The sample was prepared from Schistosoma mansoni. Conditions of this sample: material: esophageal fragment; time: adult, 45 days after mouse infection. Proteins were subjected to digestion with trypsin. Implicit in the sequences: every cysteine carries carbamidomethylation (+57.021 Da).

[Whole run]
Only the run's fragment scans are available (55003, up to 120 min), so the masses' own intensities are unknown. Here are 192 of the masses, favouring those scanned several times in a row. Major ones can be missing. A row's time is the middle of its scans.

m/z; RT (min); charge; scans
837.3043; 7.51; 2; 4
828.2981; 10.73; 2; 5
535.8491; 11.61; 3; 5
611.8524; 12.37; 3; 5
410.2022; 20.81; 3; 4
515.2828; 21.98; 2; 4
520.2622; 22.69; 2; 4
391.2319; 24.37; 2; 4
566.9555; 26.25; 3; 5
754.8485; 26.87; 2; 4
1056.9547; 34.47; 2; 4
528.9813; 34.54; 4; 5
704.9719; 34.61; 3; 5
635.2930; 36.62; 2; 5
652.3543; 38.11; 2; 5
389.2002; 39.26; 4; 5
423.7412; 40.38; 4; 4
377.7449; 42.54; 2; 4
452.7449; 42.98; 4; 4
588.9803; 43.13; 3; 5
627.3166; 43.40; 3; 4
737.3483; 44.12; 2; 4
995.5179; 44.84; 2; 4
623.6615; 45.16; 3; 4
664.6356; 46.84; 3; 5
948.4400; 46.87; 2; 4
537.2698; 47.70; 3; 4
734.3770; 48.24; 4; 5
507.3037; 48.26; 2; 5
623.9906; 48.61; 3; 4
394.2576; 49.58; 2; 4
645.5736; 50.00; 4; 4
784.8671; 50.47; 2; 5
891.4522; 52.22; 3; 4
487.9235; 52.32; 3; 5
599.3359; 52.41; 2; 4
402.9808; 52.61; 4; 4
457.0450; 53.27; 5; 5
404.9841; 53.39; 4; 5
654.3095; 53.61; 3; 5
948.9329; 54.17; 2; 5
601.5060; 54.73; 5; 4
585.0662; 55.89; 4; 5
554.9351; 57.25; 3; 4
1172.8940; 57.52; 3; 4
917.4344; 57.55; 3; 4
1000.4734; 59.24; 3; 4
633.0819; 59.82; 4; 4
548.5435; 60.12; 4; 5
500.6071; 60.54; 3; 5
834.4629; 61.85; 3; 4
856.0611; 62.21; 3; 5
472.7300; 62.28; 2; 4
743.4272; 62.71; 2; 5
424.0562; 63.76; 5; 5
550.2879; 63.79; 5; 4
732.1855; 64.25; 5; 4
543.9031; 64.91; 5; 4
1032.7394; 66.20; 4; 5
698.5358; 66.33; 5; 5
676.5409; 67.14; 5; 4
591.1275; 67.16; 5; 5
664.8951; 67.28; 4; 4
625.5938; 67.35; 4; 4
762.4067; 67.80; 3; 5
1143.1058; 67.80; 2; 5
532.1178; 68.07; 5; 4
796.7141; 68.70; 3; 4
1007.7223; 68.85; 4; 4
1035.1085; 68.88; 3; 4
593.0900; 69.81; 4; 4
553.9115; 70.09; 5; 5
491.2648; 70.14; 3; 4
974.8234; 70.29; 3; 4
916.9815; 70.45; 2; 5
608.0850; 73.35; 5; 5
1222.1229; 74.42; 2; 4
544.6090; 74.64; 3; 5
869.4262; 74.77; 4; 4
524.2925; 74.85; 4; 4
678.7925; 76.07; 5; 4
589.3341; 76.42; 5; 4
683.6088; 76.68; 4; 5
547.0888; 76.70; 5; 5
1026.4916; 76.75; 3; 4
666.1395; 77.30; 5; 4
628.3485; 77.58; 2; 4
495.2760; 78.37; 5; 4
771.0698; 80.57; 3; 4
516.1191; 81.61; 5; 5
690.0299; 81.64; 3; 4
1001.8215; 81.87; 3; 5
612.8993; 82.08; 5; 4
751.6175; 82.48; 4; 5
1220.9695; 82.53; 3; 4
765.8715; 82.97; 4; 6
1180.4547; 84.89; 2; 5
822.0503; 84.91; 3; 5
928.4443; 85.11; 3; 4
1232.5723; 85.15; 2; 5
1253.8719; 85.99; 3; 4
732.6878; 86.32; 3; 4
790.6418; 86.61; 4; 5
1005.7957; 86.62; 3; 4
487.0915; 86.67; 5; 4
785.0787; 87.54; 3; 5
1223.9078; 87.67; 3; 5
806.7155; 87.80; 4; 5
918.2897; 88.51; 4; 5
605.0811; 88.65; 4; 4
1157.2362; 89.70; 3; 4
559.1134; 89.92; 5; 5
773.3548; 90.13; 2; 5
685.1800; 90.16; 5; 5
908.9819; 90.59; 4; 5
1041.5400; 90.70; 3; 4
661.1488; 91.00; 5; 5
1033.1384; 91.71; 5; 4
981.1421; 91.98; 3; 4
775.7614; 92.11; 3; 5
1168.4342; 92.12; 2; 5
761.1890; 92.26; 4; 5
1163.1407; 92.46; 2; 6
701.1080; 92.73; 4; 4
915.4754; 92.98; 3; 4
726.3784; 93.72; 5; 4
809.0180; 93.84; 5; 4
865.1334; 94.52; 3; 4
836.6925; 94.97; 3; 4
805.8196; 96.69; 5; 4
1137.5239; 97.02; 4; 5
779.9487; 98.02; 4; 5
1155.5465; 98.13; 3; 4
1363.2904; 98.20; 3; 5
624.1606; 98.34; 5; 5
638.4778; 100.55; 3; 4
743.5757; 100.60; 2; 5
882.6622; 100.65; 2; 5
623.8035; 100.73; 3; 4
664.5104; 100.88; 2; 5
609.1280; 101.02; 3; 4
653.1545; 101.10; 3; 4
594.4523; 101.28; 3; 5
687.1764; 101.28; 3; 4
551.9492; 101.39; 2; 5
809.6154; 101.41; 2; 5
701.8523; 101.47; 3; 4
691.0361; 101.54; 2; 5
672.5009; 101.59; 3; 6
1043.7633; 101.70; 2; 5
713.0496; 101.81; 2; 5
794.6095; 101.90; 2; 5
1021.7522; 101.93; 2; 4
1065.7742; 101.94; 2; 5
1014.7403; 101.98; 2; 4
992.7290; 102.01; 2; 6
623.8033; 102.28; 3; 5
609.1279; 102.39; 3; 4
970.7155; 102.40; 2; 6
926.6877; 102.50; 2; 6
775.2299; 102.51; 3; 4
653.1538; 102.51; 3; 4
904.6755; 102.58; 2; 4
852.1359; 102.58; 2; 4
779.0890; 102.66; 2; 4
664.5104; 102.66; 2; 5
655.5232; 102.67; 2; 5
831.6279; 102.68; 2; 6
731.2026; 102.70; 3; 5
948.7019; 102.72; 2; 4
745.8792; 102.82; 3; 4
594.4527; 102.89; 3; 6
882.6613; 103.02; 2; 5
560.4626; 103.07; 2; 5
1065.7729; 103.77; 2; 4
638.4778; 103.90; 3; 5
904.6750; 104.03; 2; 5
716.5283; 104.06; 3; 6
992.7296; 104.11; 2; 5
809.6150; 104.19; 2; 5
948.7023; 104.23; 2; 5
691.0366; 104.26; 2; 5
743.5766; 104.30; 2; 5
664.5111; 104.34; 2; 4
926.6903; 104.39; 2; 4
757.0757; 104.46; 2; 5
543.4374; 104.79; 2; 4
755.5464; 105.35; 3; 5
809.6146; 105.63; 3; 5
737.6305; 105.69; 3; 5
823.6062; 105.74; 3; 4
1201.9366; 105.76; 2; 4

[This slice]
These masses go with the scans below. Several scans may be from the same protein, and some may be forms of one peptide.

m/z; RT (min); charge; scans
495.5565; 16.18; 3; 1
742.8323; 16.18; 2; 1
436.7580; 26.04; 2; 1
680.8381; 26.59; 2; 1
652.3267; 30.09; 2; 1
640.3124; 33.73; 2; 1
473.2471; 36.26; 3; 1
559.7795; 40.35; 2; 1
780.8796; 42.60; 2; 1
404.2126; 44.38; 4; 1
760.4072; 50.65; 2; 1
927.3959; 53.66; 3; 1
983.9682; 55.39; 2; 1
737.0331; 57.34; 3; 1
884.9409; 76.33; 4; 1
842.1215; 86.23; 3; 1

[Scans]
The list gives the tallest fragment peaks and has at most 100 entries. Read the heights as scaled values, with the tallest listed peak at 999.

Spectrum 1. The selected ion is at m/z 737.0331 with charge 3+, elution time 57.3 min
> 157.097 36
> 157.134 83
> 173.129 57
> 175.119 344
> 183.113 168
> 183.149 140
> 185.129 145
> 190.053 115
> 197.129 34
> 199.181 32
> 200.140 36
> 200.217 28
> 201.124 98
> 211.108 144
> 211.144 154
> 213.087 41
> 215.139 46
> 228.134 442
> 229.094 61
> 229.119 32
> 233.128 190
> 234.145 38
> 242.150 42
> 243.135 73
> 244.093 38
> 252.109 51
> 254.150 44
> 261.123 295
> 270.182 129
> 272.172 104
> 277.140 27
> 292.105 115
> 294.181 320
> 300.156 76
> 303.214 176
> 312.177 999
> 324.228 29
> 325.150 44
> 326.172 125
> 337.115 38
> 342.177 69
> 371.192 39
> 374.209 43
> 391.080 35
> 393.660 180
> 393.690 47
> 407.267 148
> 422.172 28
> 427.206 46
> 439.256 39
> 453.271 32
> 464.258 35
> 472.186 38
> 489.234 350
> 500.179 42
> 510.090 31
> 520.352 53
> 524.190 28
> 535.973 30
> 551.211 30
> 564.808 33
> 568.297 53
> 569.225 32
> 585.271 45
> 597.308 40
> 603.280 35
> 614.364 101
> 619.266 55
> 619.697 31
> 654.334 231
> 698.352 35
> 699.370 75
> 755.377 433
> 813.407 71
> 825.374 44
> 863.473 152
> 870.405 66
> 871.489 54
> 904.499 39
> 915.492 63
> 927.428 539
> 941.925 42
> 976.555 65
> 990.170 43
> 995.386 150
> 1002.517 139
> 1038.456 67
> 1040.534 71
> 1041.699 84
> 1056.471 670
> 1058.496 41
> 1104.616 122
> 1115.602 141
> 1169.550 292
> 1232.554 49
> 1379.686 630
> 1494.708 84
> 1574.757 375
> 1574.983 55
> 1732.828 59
Peak identities:
y1 +R 175.119
y2 +H 312.177
y3 +D 427.206
y5 +GI 597.308
y6 +G 654.334
y7 +T 755.377
y8 +D 870.405
y9 +G 927.428
y10 +E 1056.471
y11 +I 1169.550
y13 +PL 1379.686
y14 +D 1494.708
b2 +LN 228.134
b3 +N 342.177
b9 1040.534
y10-H2O 1038.456
b2-NH3 211.108
b3-NH3 325.150
b6-NH3 698.352
a2 200.140
internal PL-CO 183.149
internal ID-CO 201.124
internal PL 211.144
internal DP 213.087
internal IE-CO 215.139
internal NN 229.094
internal ID 229.119
internal PY-CO 233.128
internal IE 243.135
internal PY 261.123
internal IEG 300.156
internal PLI 324.228
internal IDP 326.172
internal PYI 374.209
internal IDPL 439.256
internal PLIE 453.271
internal PYID 489.234
internal PYIDPL 699.370
Likeliest peptide: LNNPYIDPLIEGDTGGIDHR
Chance of being right: 99%

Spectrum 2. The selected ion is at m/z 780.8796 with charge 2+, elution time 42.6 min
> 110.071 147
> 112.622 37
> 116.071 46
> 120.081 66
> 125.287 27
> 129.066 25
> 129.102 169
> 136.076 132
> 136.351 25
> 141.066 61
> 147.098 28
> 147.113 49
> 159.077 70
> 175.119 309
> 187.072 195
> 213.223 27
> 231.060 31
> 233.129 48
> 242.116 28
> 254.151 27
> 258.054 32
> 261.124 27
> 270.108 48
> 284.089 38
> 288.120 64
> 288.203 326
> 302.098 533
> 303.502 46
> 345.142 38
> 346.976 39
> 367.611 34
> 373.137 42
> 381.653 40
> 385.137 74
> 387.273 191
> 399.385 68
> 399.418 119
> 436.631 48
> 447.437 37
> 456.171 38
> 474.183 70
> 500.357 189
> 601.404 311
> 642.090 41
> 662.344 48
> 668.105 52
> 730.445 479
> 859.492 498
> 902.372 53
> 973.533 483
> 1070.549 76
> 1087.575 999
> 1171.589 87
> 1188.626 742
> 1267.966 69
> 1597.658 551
Peak identities:
y1 +R 175.119
y2 +L 288.203
y3 +V 387.273
y4 +L 500.357
y5 +T 601.404
y6 +E 730.445
y7 +E 859.492
y8 +N 973.533
y9 +N 1087.575
y10 +T 1188.626
b2 +AD 187.072
b3 +D 302.098
b4 +A 373.137
b5 +T 474.183
y9-NH3 1070.549
y10-NH3 1171.589
b3-H2O 284.089
b5-H2O 456.171
a2 159.077
a4 345.142
internal DD 231.060
internal DAT-H2O 270.108
internal DAT 288.120
Likeliest peptide: ADDATNNEETLVLR
Chance of being right: 99%

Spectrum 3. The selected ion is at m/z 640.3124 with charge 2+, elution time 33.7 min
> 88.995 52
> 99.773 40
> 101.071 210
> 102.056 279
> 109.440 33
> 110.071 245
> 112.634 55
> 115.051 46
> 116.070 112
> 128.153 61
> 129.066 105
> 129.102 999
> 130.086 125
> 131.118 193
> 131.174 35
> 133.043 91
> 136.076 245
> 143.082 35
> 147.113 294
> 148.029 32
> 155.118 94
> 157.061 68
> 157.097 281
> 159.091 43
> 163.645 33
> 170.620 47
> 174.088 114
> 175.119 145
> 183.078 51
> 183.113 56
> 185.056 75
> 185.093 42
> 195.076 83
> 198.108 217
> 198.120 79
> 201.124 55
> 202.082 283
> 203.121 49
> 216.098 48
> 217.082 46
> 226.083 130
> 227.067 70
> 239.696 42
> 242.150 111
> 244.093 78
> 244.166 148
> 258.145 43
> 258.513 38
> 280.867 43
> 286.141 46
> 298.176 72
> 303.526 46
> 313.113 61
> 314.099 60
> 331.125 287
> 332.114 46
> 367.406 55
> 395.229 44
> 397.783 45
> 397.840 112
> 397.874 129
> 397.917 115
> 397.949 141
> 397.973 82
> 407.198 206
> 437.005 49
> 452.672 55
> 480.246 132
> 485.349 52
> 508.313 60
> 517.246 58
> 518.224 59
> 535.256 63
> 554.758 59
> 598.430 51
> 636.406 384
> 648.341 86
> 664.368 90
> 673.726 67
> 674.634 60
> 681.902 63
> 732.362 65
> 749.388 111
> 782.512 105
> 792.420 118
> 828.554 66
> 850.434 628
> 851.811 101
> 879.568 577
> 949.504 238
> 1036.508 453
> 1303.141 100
Peak identities:
y1 +K 147.113
y3 +ME 407.198
y4 +Q 535.256
y5 +L 648.341
y6 +T 749.388
y7 +T 850.434
y8 +V 949.504
b2 +NS 202.082
b3 +E 331.125
y1-H2O 129.102
y1-NH3 130.086
y2-H2O 258.145
y4-H2O 517.246
y4-NH3 518.224
y6-NH3 732.362
b2-NH3 185.056
b3-H2O 313.113
b3-NH3 314.099
a2 174.088
Q immonium 101.071
E immonium 102.056
Likeliest peptide: NSEVTTLQMEK
Chance of being right: 99%

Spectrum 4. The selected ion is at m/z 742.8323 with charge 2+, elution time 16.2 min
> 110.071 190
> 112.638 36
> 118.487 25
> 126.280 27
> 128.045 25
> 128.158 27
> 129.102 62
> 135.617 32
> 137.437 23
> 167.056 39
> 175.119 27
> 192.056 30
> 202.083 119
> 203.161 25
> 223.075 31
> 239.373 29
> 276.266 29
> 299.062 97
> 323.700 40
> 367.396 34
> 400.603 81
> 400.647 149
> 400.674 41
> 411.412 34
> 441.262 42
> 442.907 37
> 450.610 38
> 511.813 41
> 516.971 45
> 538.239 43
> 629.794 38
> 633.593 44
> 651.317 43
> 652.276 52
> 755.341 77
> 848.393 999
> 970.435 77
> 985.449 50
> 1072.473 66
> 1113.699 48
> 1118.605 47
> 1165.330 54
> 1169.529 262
Peak identities:
y1 +R 175.119
y5 652.276
y7 +PV 848.393
y8 +H 985.449
y9 +S 1072.473
y10 +P 1169.529
b2 +NS 202.083
H immonium 110.071
Likeliest peptide: NSNPSHPVTESCR
Chance of being right: 99%

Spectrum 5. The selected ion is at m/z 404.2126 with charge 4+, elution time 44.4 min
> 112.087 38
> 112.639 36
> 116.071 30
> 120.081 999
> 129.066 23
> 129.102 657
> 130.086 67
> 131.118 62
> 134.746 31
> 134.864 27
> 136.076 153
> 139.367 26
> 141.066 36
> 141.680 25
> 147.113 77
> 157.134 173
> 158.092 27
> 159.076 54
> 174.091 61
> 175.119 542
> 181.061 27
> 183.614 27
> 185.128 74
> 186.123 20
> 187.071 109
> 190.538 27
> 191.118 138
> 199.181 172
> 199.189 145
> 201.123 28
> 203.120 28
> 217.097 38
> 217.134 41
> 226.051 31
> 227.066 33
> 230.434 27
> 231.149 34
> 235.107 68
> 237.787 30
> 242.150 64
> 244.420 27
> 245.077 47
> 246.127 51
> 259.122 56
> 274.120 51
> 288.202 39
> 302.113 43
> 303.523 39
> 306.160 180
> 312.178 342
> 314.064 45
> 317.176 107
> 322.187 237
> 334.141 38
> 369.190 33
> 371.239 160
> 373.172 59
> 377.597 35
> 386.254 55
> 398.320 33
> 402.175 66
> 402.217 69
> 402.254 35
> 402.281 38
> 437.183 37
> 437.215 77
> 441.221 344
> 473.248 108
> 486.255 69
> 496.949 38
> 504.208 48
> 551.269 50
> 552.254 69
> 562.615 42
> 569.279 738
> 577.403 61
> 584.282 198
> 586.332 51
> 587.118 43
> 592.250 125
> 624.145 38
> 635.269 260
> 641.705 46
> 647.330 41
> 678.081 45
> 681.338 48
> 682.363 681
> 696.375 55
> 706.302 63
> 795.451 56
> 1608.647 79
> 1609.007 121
Peak identities:
y1 +R 175.119
y2 +H 312.178
y3 +E 441.221
y4 +Q 569.279
y5 +L 682.363
y6 +L 795.451
b4 486.255
y1-NH3 158.092
y4-H2O 551.269
y4-NH3 552.254
internal FDA 334.141
internal KED 373.172
R-NH3 immonium 112.087
F immonium 120.081
Likeliest peptide: IKEDFDALLQEHR
Chance of being right: 99%

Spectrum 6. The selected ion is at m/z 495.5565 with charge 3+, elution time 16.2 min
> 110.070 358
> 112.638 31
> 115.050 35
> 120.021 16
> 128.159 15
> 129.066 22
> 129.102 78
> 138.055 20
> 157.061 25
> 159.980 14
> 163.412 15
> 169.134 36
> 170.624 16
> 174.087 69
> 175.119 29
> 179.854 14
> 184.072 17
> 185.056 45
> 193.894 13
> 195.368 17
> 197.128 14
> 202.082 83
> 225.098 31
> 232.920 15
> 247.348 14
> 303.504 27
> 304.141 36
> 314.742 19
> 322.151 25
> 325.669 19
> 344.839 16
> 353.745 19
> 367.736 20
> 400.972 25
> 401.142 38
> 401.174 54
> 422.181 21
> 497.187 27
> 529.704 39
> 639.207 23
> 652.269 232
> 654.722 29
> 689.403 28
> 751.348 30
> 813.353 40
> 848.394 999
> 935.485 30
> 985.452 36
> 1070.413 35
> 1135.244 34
The same neutral mass as scan 4, at another charge and at about the same time. Shared peaks include scan 4's b2, y1, y5, y7 and y8.
Peak identities:
y1 +R 175.119
y3 +SC 422.181
y5 +TE 652.269
y6 +V 751.348
y7 +P 848.394
y8 +H 985.452
b2 +NS 202.082
b2-H2O 184.072
b2-NH3 185.056
a2 174.087
internal PV-CO 169.134
internal PV 197.128
internal SH 225.098
internal PSH-H2O 304.141
internal PSH 322.151
H immonium 110.070
Likeliest peptide: NSNPSHPVTESCR
Chance of being right: 99%

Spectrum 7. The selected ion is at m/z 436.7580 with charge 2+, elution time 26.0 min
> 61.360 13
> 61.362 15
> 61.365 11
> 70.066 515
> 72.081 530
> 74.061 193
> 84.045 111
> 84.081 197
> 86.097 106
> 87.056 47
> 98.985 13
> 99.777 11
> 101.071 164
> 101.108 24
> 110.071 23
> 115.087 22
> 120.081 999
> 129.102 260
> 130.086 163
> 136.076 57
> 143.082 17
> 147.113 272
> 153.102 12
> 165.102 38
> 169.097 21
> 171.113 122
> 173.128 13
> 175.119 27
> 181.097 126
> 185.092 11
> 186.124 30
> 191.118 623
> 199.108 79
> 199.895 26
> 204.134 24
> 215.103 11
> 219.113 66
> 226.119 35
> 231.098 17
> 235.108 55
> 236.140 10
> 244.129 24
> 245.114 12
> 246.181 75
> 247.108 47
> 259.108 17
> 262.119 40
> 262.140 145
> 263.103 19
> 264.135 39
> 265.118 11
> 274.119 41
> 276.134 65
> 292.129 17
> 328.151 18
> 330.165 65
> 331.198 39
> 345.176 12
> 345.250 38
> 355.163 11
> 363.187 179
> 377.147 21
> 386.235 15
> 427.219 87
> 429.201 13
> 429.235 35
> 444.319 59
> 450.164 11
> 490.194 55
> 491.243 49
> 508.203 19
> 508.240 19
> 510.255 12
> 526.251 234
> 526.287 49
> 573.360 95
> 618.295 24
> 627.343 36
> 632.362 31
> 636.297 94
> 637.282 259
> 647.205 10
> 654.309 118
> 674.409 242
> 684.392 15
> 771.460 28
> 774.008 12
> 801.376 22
Peak identities:
y1 +K 147.113
y2 +V 246.181
y3 +V 345.250
y4 +V 444.319
y5 +E 573.360
y6 +T 674.409
y7 +P 771.460
y7²⁺ 386.235
b2 +TP 199.108
b4 +TE 429.201
b6 +VV 627.343
y1-H2O 129.102
y1-NH3 130.086
b2-H2O 181.097
b5-H2O 510.255
a1 74.061
a2 171.113
internal PTE 328.151
internal TEV 330.165
internal PTEV 427.219
internal TEVV 429.235
internal PTEVV 526.287
P immonium 70.066
V immonium 72.081
E-H2O immonium 84.045
K-NH3 immonium 84.081
K immonium 101.108
Likeliest peptide: TPTEVVVK
Chance of being right: 99%

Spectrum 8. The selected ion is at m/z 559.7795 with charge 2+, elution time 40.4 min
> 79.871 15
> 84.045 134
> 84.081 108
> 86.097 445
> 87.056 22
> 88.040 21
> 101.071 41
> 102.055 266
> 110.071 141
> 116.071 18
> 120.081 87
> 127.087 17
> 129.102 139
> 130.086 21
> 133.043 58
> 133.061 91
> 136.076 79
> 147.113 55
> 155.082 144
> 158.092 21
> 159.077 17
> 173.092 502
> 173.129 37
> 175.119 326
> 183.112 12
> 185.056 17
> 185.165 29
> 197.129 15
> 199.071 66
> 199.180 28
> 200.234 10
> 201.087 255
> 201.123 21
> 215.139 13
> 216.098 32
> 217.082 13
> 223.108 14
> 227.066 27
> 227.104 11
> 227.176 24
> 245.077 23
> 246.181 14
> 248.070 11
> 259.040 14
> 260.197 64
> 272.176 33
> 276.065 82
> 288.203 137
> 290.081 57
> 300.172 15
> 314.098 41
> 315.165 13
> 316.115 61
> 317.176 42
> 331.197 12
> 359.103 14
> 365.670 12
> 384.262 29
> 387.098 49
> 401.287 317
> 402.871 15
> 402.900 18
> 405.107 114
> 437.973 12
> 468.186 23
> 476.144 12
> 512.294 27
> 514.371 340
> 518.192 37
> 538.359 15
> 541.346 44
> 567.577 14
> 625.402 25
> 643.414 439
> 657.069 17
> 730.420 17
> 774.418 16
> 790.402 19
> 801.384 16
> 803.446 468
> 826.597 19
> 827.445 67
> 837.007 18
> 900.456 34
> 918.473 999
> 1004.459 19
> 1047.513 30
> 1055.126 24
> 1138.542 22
Peak identities:
y1 +R 175.119
y2 +I 288.203
y3 +L 401.287
y4 +I 514.371
y5 +E 643.414
y6 +C 803.446
y7 +D 918.473
y8 +E 1047.513
b2 +AE 201.087
b3 +D 316.115
b4 +C 476.144
y1-NH3 158.092
y3-NH3 384.262
y5-H2O 625.402
y7-H2O 900.456
a2 173.092
internal IL-CO 199.180
internal ED-CO 217.082
internal ED-H2O 227.066
internal IL 227.176
internal ED 245.077
internal DC-CO 248.070
internal DC 276.065
internal CE 290.081
internal EDC-H2O 387.098
internal EDC 405.107
internal DCEI 518.192
E-H2O immonium 84.045
L/I immonium 86.097
D immonium 88.040
E immonium 102.055
C(cam) immonium 133.043
Likeliest peptide: AEDCEILIR
Chance of being right: 99%

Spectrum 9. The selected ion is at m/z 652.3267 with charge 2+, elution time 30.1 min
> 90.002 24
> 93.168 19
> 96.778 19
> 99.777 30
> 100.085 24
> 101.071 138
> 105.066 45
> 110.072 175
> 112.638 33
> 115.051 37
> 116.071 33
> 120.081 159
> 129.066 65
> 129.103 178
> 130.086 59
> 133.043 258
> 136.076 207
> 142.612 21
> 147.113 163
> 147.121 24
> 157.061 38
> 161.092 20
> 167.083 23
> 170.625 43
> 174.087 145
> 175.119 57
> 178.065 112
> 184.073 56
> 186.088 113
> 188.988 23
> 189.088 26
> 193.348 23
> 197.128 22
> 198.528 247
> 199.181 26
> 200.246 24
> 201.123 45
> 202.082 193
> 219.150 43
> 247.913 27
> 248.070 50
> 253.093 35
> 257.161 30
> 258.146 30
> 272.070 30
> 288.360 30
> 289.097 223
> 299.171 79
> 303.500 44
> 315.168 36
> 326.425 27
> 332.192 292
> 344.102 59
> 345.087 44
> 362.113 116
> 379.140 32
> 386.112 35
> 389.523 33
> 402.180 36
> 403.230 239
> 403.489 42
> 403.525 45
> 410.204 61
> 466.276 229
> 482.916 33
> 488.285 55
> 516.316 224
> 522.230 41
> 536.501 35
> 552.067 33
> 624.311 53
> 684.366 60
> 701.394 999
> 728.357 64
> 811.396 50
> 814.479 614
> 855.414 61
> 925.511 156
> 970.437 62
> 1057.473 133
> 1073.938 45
Peak identities:
y1 +K 147.113
y3 +GQ 332.192
y4 +A 403.230
y5 +L 516.316
y7 +GQ 701.394
y8 +I 814.479
b2 +NS 202.082
b3 +C 362.113
y1-H2O 129.103
y1-NH3 130.086
y2-H2O 257.161
y2-NH3 258.146
y3-NH3 315.168
y7-NH3 684.366
y9-NH3 925.511
b2-H2O 184.073
b3-H2O 344.102
b3-NH3 345.087
a2 174.087
internal AG 129.066
internal GQ 186.088
internal SC 248.070
internal CQ 289.097
internal QIG 299.171
internal CQI 402.180
Q immonium 101.071
C(cam) immonium 133.043
Likeliest peptide: NSCQIGQLAGQK
Chance of being right: 99%
Likely also present: VFSDCGATPPPR, charge 2, m/z 652.31; its peaks: y1 175.119, y4 466.276, y8 855.414, y9 970.437, y10 1057.473

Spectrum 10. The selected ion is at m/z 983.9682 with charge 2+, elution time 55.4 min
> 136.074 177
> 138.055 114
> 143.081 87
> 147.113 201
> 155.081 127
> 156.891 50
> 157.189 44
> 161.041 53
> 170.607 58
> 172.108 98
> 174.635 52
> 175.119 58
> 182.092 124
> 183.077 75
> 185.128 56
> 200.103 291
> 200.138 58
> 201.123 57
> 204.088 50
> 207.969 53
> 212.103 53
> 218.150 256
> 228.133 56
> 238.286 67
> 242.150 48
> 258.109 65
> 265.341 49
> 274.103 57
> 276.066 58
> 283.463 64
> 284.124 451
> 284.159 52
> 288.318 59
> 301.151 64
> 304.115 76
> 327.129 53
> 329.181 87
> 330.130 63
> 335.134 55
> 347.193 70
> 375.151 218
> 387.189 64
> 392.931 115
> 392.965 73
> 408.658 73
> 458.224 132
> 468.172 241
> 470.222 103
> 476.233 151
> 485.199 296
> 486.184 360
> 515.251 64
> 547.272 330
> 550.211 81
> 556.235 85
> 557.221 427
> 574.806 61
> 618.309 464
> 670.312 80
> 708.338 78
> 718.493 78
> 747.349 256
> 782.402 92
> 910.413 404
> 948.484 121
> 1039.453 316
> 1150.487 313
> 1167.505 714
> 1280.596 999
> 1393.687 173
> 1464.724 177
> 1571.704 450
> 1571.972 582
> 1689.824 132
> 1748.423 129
Peak identities:
y1 +K 147.113
y2 +A 218.150
y3 +E 347.193
y4 +E 476.233
y5 +A 547.272
y6 +A 618.309
y7 +E 747.349
y8 +Y 910.413
y9 +E 1039.453
y10 +Q 1167.505
y11 +I 1280.596
y12 +L 1393.687
y13 +A 1464.724
b2 +QA 200.103
b3 +T 301.151
y2-H2O 200.138
y2-NH3 201.123
y3-H2O 329.181
y4-H2O 458.224
y10-NH3 1150.487
b2-H2O 182.092
b2-NH3 183.077
b3-NH3 284.124
b5-H2O 485.199
b5-NH3 486.184
b6-H2O 556.235
b6-NH3 557.221
b7-NH3 670.312
b8-H2O 782.402
a2 172.108
internal AA 143.081
internal AL 185.128
internal IQ 242.150
internal QE 258.109
internal SDA 274.103
internal TSD 304.115
internal AEE 330.130
internal ATSD 375.151
internal SDAL 387.189
internal QEYE 550.211
Y immonium 136.074
Likeliest peptide: QATSDALIQEYEAAEEAK
Chance of being right: 99%

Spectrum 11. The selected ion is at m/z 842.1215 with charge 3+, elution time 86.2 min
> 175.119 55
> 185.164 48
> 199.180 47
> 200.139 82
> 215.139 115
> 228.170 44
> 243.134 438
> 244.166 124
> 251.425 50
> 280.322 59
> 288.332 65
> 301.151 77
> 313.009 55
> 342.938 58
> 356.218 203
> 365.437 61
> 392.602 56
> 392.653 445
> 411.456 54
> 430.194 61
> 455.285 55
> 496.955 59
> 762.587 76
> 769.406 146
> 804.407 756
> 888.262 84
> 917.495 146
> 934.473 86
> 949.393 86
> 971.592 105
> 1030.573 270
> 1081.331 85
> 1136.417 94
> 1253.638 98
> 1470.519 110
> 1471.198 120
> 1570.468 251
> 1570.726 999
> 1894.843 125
Peak identities:
y8 804.407
y9 +L 917.495
y10 +L 1030.573
b2 +LE 243.134
b3 +L 356.218
b4 +V 455.285
b7 +ANE 769.406
b11 1253.638
y17-NH3²⁺ 934.473
a2 215.139
internal GATA 301.151
Likeliest peptide: LELVANEIEQNLQLLGATAIEDK
Chance of being right: 90%

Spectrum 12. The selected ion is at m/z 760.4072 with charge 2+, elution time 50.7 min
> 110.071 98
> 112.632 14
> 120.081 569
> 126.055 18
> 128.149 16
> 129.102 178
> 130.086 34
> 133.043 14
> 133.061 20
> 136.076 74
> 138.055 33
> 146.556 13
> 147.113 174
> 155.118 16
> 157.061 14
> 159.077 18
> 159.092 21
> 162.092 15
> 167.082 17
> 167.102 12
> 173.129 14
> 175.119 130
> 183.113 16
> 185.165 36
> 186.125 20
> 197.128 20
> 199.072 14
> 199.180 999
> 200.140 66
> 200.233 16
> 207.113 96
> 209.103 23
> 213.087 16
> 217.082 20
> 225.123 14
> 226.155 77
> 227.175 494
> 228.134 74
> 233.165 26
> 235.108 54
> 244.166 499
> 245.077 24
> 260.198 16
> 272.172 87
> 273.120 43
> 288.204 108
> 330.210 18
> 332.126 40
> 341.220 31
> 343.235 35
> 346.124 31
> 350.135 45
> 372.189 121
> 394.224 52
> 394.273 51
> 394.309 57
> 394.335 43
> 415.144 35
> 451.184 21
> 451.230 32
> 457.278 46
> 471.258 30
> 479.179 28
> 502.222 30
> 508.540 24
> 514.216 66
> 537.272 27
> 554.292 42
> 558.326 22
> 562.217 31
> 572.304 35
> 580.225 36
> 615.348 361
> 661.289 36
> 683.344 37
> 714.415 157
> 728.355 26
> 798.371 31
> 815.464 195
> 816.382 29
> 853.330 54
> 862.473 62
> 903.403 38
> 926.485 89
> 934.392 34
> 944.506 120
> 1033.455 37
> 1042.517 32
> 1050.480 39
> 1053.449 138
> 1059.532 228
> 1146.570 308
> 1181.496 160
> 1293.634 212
Peak identities:
y1 +K 147.113
y2 +P 244.166
y3 +V 343.235
y4 +N 457.278
y5 +T 558.326
y6 +G 615.348
y7 +V 714.415
y8 +T 815.464
y9 +E 944.506
y10 +D 1059.532
y11 +S 1146.570
y12 +F 1293.634
b2 +LI 227.175
y1-H2O 129.102
y1-NH3 130.086
y2-H2O 226.155
a2 199.180
internal GT 159.077
internal VP 197.128
internal FS-CO 207.113
internal DE-CO 217.082
internal FS 235.108
internal DE 245.077
internal GTN 273.120
internal FSD-H2O 332.126
internal DET 346.124
internal FSD 350.135
internal VGTN 372.189
internal FSDE 479.179
F immonium 120.081
Likeliest peptide: LIFSDETVGTNVPK
Chance of being right: 99%

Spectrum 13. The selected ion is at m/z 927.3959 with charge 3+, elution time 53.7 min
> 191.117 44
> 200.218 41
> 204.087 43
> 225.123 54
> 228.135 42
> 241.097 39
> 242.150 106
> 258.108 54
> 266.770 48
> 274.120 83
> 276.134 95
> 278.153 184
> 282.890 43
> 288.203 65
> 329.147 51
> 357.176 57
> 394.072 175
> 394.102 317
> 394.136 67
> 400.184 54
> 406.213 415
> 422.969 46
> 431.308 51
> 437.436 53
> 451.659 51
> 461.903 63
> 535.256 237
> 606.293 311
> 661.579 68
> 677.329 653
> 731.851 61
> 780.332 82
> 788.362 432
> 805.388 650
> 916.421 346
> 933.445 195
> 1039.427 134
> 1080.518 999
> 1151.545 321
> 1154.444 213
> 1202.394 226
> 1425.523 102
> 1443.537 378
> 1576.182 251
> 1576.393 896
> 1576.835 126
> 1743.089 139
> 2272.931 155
Peak identities:
y2 +MK 278.153
y4 +GA 406.213
y5 +E 535.256
y6 +A 606.293
y7 +A 677.329
y8 +Q 805.388
y9 +Q 933.445
y10 +F 1080.518
y11 +A 1151.545
b2 +LQ 242.150
b3 +D 357.176
b7 780.332
b9 +CV 1039.427
b10 +D 1154.444
b13 +SSD 1443.537
y8-NH3 788.362
y9-NH3 916.421
b2-NH3 225.123
b13-H2O 1425.523
internal AEG 258.108
internal FQ 276.134
internal AAEG 329.147
internal QAAE 400.184
Likeliest peptide: LQDGDNHCVDSSDWAFQQAAEGAMK
Chance of being right: 99%

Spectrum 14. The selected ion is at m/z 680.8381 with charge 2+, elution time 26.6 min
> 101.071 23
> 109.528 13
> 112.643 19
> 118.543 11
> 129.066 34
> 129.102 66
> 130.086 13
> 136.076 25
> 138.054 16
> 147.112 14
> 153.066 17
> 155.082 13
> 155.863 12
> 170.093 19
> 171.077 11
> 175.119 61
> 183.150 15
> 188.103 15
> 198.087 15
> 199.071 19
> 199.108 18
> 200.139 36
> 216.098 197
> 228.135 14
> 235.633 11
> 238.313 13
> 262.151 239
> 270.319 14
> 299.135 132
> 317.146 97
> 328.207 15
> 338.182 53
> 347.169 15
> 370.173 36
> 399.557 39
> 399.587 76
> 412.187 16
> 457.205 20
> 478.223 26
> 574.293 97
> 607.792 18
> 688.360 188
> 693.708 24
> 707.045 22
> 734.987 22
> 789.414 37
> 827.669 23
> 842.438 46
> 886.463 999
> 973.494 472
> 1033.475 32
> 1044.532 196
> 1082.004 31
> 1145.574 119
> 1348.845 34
Peak identities:
y1 +R 175.119
y2 +S 262.151
y4 +TD 478.223
y6 +PI 688.360
y7 +T 789.414
y8 +P 886.463
y9 +S 973.494
y10 +A 1044.532
y11 +T 1145.574
b2 +TN 216.098
b3 +T 317.146
b2-H2O 198.087
b2-NH3 199.071
b3-H2O 299.135
b4-H2O 370.173
b5-H2O 457.205
a2 188.103
internal PT 199.108
Likeliest peptide: TNTASPTPITDSR
Chance of being right: 99%

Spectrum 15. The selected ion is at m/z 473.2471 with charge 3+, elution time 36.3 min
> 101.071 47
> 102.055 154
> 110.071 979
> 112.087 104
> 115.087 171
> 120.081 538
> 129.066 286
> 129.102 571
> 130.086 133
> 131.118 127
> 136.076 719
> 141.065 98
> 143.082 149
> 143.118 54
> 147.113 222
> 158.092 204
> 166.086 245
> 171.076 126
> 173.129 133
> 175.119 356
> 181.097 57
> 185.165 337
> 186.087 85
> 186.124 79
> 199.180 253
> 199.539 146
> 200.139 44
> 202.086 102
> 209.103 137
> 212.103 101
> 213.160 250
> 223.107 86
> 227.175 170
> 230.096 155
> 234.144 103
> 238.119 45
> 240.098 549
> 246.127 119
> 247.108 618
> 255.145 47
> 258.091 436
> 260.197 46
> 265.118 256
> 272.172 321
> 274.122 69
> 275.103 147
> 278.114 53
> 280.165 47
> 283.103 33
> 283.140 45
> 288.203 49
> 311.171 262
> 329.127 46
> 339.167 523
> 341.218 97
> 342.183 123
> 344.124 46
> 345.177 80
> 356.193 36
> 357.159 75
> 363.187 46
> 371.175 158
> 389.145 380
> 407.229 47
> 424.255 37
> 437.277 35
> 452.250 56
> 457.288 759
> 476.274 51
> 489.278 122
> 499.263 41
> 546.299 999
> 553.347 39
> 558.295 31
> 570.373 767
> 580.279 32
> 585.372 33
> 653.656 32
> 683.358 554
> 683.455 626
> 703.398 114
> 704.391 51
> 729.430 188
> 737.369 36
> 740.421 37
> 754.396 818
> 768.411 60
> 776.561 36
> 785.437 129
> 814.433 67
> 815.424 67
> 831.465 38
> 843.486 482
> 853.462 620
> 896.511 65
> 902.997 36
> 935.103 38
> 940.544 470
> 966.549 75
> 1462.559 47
Peak identities:
y1 +R 175.119
y2 +P 272.172
y4 +GK 457.288
y5 +L 570.373
y6 +I 683.455
y7 +C 843.486
y8 +P 940.544
y1-NH3 158.092
y2-NH3 255.145
y5-NH3 553.347
b2-H2O 275.103
b3-H2O 389.145
a1 102.055
a2 265.118
internal NAP 283.140
internal APC 329.127
internal PCI 371.175
R-NH3 immonium 112.087
Y immonium 136.076
Likeliest peptide: EYNAPCILGKPR
Chance of being right: 99%
Likely also present: IQNLLESK, charge 2, m/z 472.77; its peaks: y1 147.113, y2 234.144, b3 356.193, y3 363.187, y4 476.274, y6 703.398

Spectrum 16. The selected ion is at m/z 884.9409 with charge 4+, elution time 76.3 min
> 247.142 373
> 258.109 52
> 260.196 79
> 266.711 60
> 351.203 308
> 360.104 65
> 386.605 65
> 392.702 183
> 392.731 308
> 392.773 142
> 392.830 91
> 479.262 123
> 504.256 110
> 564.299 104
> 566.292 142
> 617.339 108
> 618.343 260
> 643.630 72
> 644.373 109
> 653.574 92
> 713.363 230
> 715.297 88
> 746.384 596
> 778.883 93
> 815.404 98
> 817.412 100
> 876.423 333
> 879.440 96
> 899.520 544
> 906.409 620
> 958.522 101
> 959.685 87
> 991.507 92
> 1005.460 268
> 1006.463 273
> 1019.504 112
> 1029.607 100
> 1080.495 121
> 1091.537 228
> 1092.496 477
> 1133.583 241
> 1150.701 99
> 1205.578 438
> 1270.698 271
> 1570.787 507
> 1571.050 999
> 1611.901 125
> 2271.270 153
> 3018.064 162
Peak identities:
y2 +LK 260.196
y8 899.520
y11 +NEK 1270.698
b4 504.256
b5 +I 617.339
b6 +E 746.384
b7 +C 906.409
b8 +L 1019.504
y7-H2O²⁺ 392.731
a8 991.507
internal AN[Deamidated]A 258.109
internal DDE 360.104
b5 13C 618.343
Likeliest peptide: RAEFIECLAN[Deamidated]ADDEIGEAFLNEKPLTQAELK with an M+1 precursor
Chance of being right: 70%
Other contenders: RAEFIECLANADDEIGEAFLNEKPLTQAELK with an M+2 precursor (prob. 20%)
Deamidation and a 13C precursor both add about 1 Da.

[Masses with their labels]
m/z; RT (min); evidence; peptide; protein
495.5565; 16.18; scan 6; NSNPSHPVTESCR; Phospholipid-transporting ATPase (A0A5K4EK18)
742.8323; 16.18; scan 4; NSNPSHPVTESCR; Phospholipid-transporting ATPase (A0A5K4EK18)
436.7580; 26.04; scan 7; TPTEVVVK; Phospholipid-transporting ATPase (A0A5K4EK18)
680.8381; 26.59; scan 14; TNTASPTPITDSR; Phospholipid-transporting ATPase (A0A5K4EK18)
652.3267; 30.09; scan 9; NSCQIGQLAGQK; Elongation factor G, mitochondrial (A0A5K4F0D0)
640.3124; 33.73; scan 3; NSEVTTLQMEK; ELKS/RAB6-interacting/CAST family member 2 (A0A5K4FCC9)
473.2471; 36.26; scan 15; EYNAPCILGKPR; Elongation factor G, mitochondrial (A0A5K4F0D0)
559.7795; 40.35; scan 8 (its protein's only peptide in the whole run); AEDCEILIR; Complex III assembly factor LYRM7 (A0AA82N824) (rests on one peptide)
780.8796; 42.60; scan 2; ADDATNNEETLVLR; Phospholipid-transporting ATPase (A0A5K4EK18)
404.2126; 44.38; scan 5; IKEDFDALLQEHR; ELKS/RAB6-interacting/CAST family member 2 (A0A5K4FCC9)
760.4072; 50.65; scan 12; LIFSDETVGTNVPK; Elongation factor G, mitochondrial (A0A5K4F0D0)
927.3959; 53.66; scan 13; LQDGDNHCVDSSDWAFQQAAEGAMK; Elongation factor G, mitochondrial (A0A5K4F0D0)
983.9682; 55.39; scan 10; QATSDALIQEYEAAEEAK; Elongation factor G, mitochondrial (A0A5K4F0D0)
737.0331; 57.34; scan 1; LNNPYIDPLIEGDTGGIDHR; ELKS/RAB6-interacting/CAST family member 2 (A0A5K4FCC9)
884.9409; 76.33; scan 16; RAEFIECLAN[Deamidated]ADDEIGEAFLNEKPLTQAELK with an M+1 precursor (uncertain); Elongation factor G, mitochondrial (A0A5K4F0D0)
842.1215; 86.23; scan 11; LELVANEIEQNLQLLGATAIEDK; Phospholipid-transporting ATPase (A0A5K4EK18)

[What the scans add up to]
- Scans 1, 3 and 5: 3 peptides of ELKS/RAB6-interacting/CAST family member 2 (A0A5K4FCC9). These scans cover residues 63-82, 470-482 and 805-815 of its 2398 residues.
- Scans 2, 4, 6, 7, 11 and 14: 5 peptides of Phospholipid-transporting ATPase (A0A5K4EK18). These scans cover residues 20-32, 121-134, 575-582, 689-711 and 1186-1198 of its 1233 residues.
- Scans 9, 10, 12, 13, 15 and 16: 6 peptides of Elongation factor G, mitochondrial (A0A5K4F0D0). These scans cover residues 238-268, 497-508, 553-566, 578-589, 597-621 and 711-728 of its 744 residues.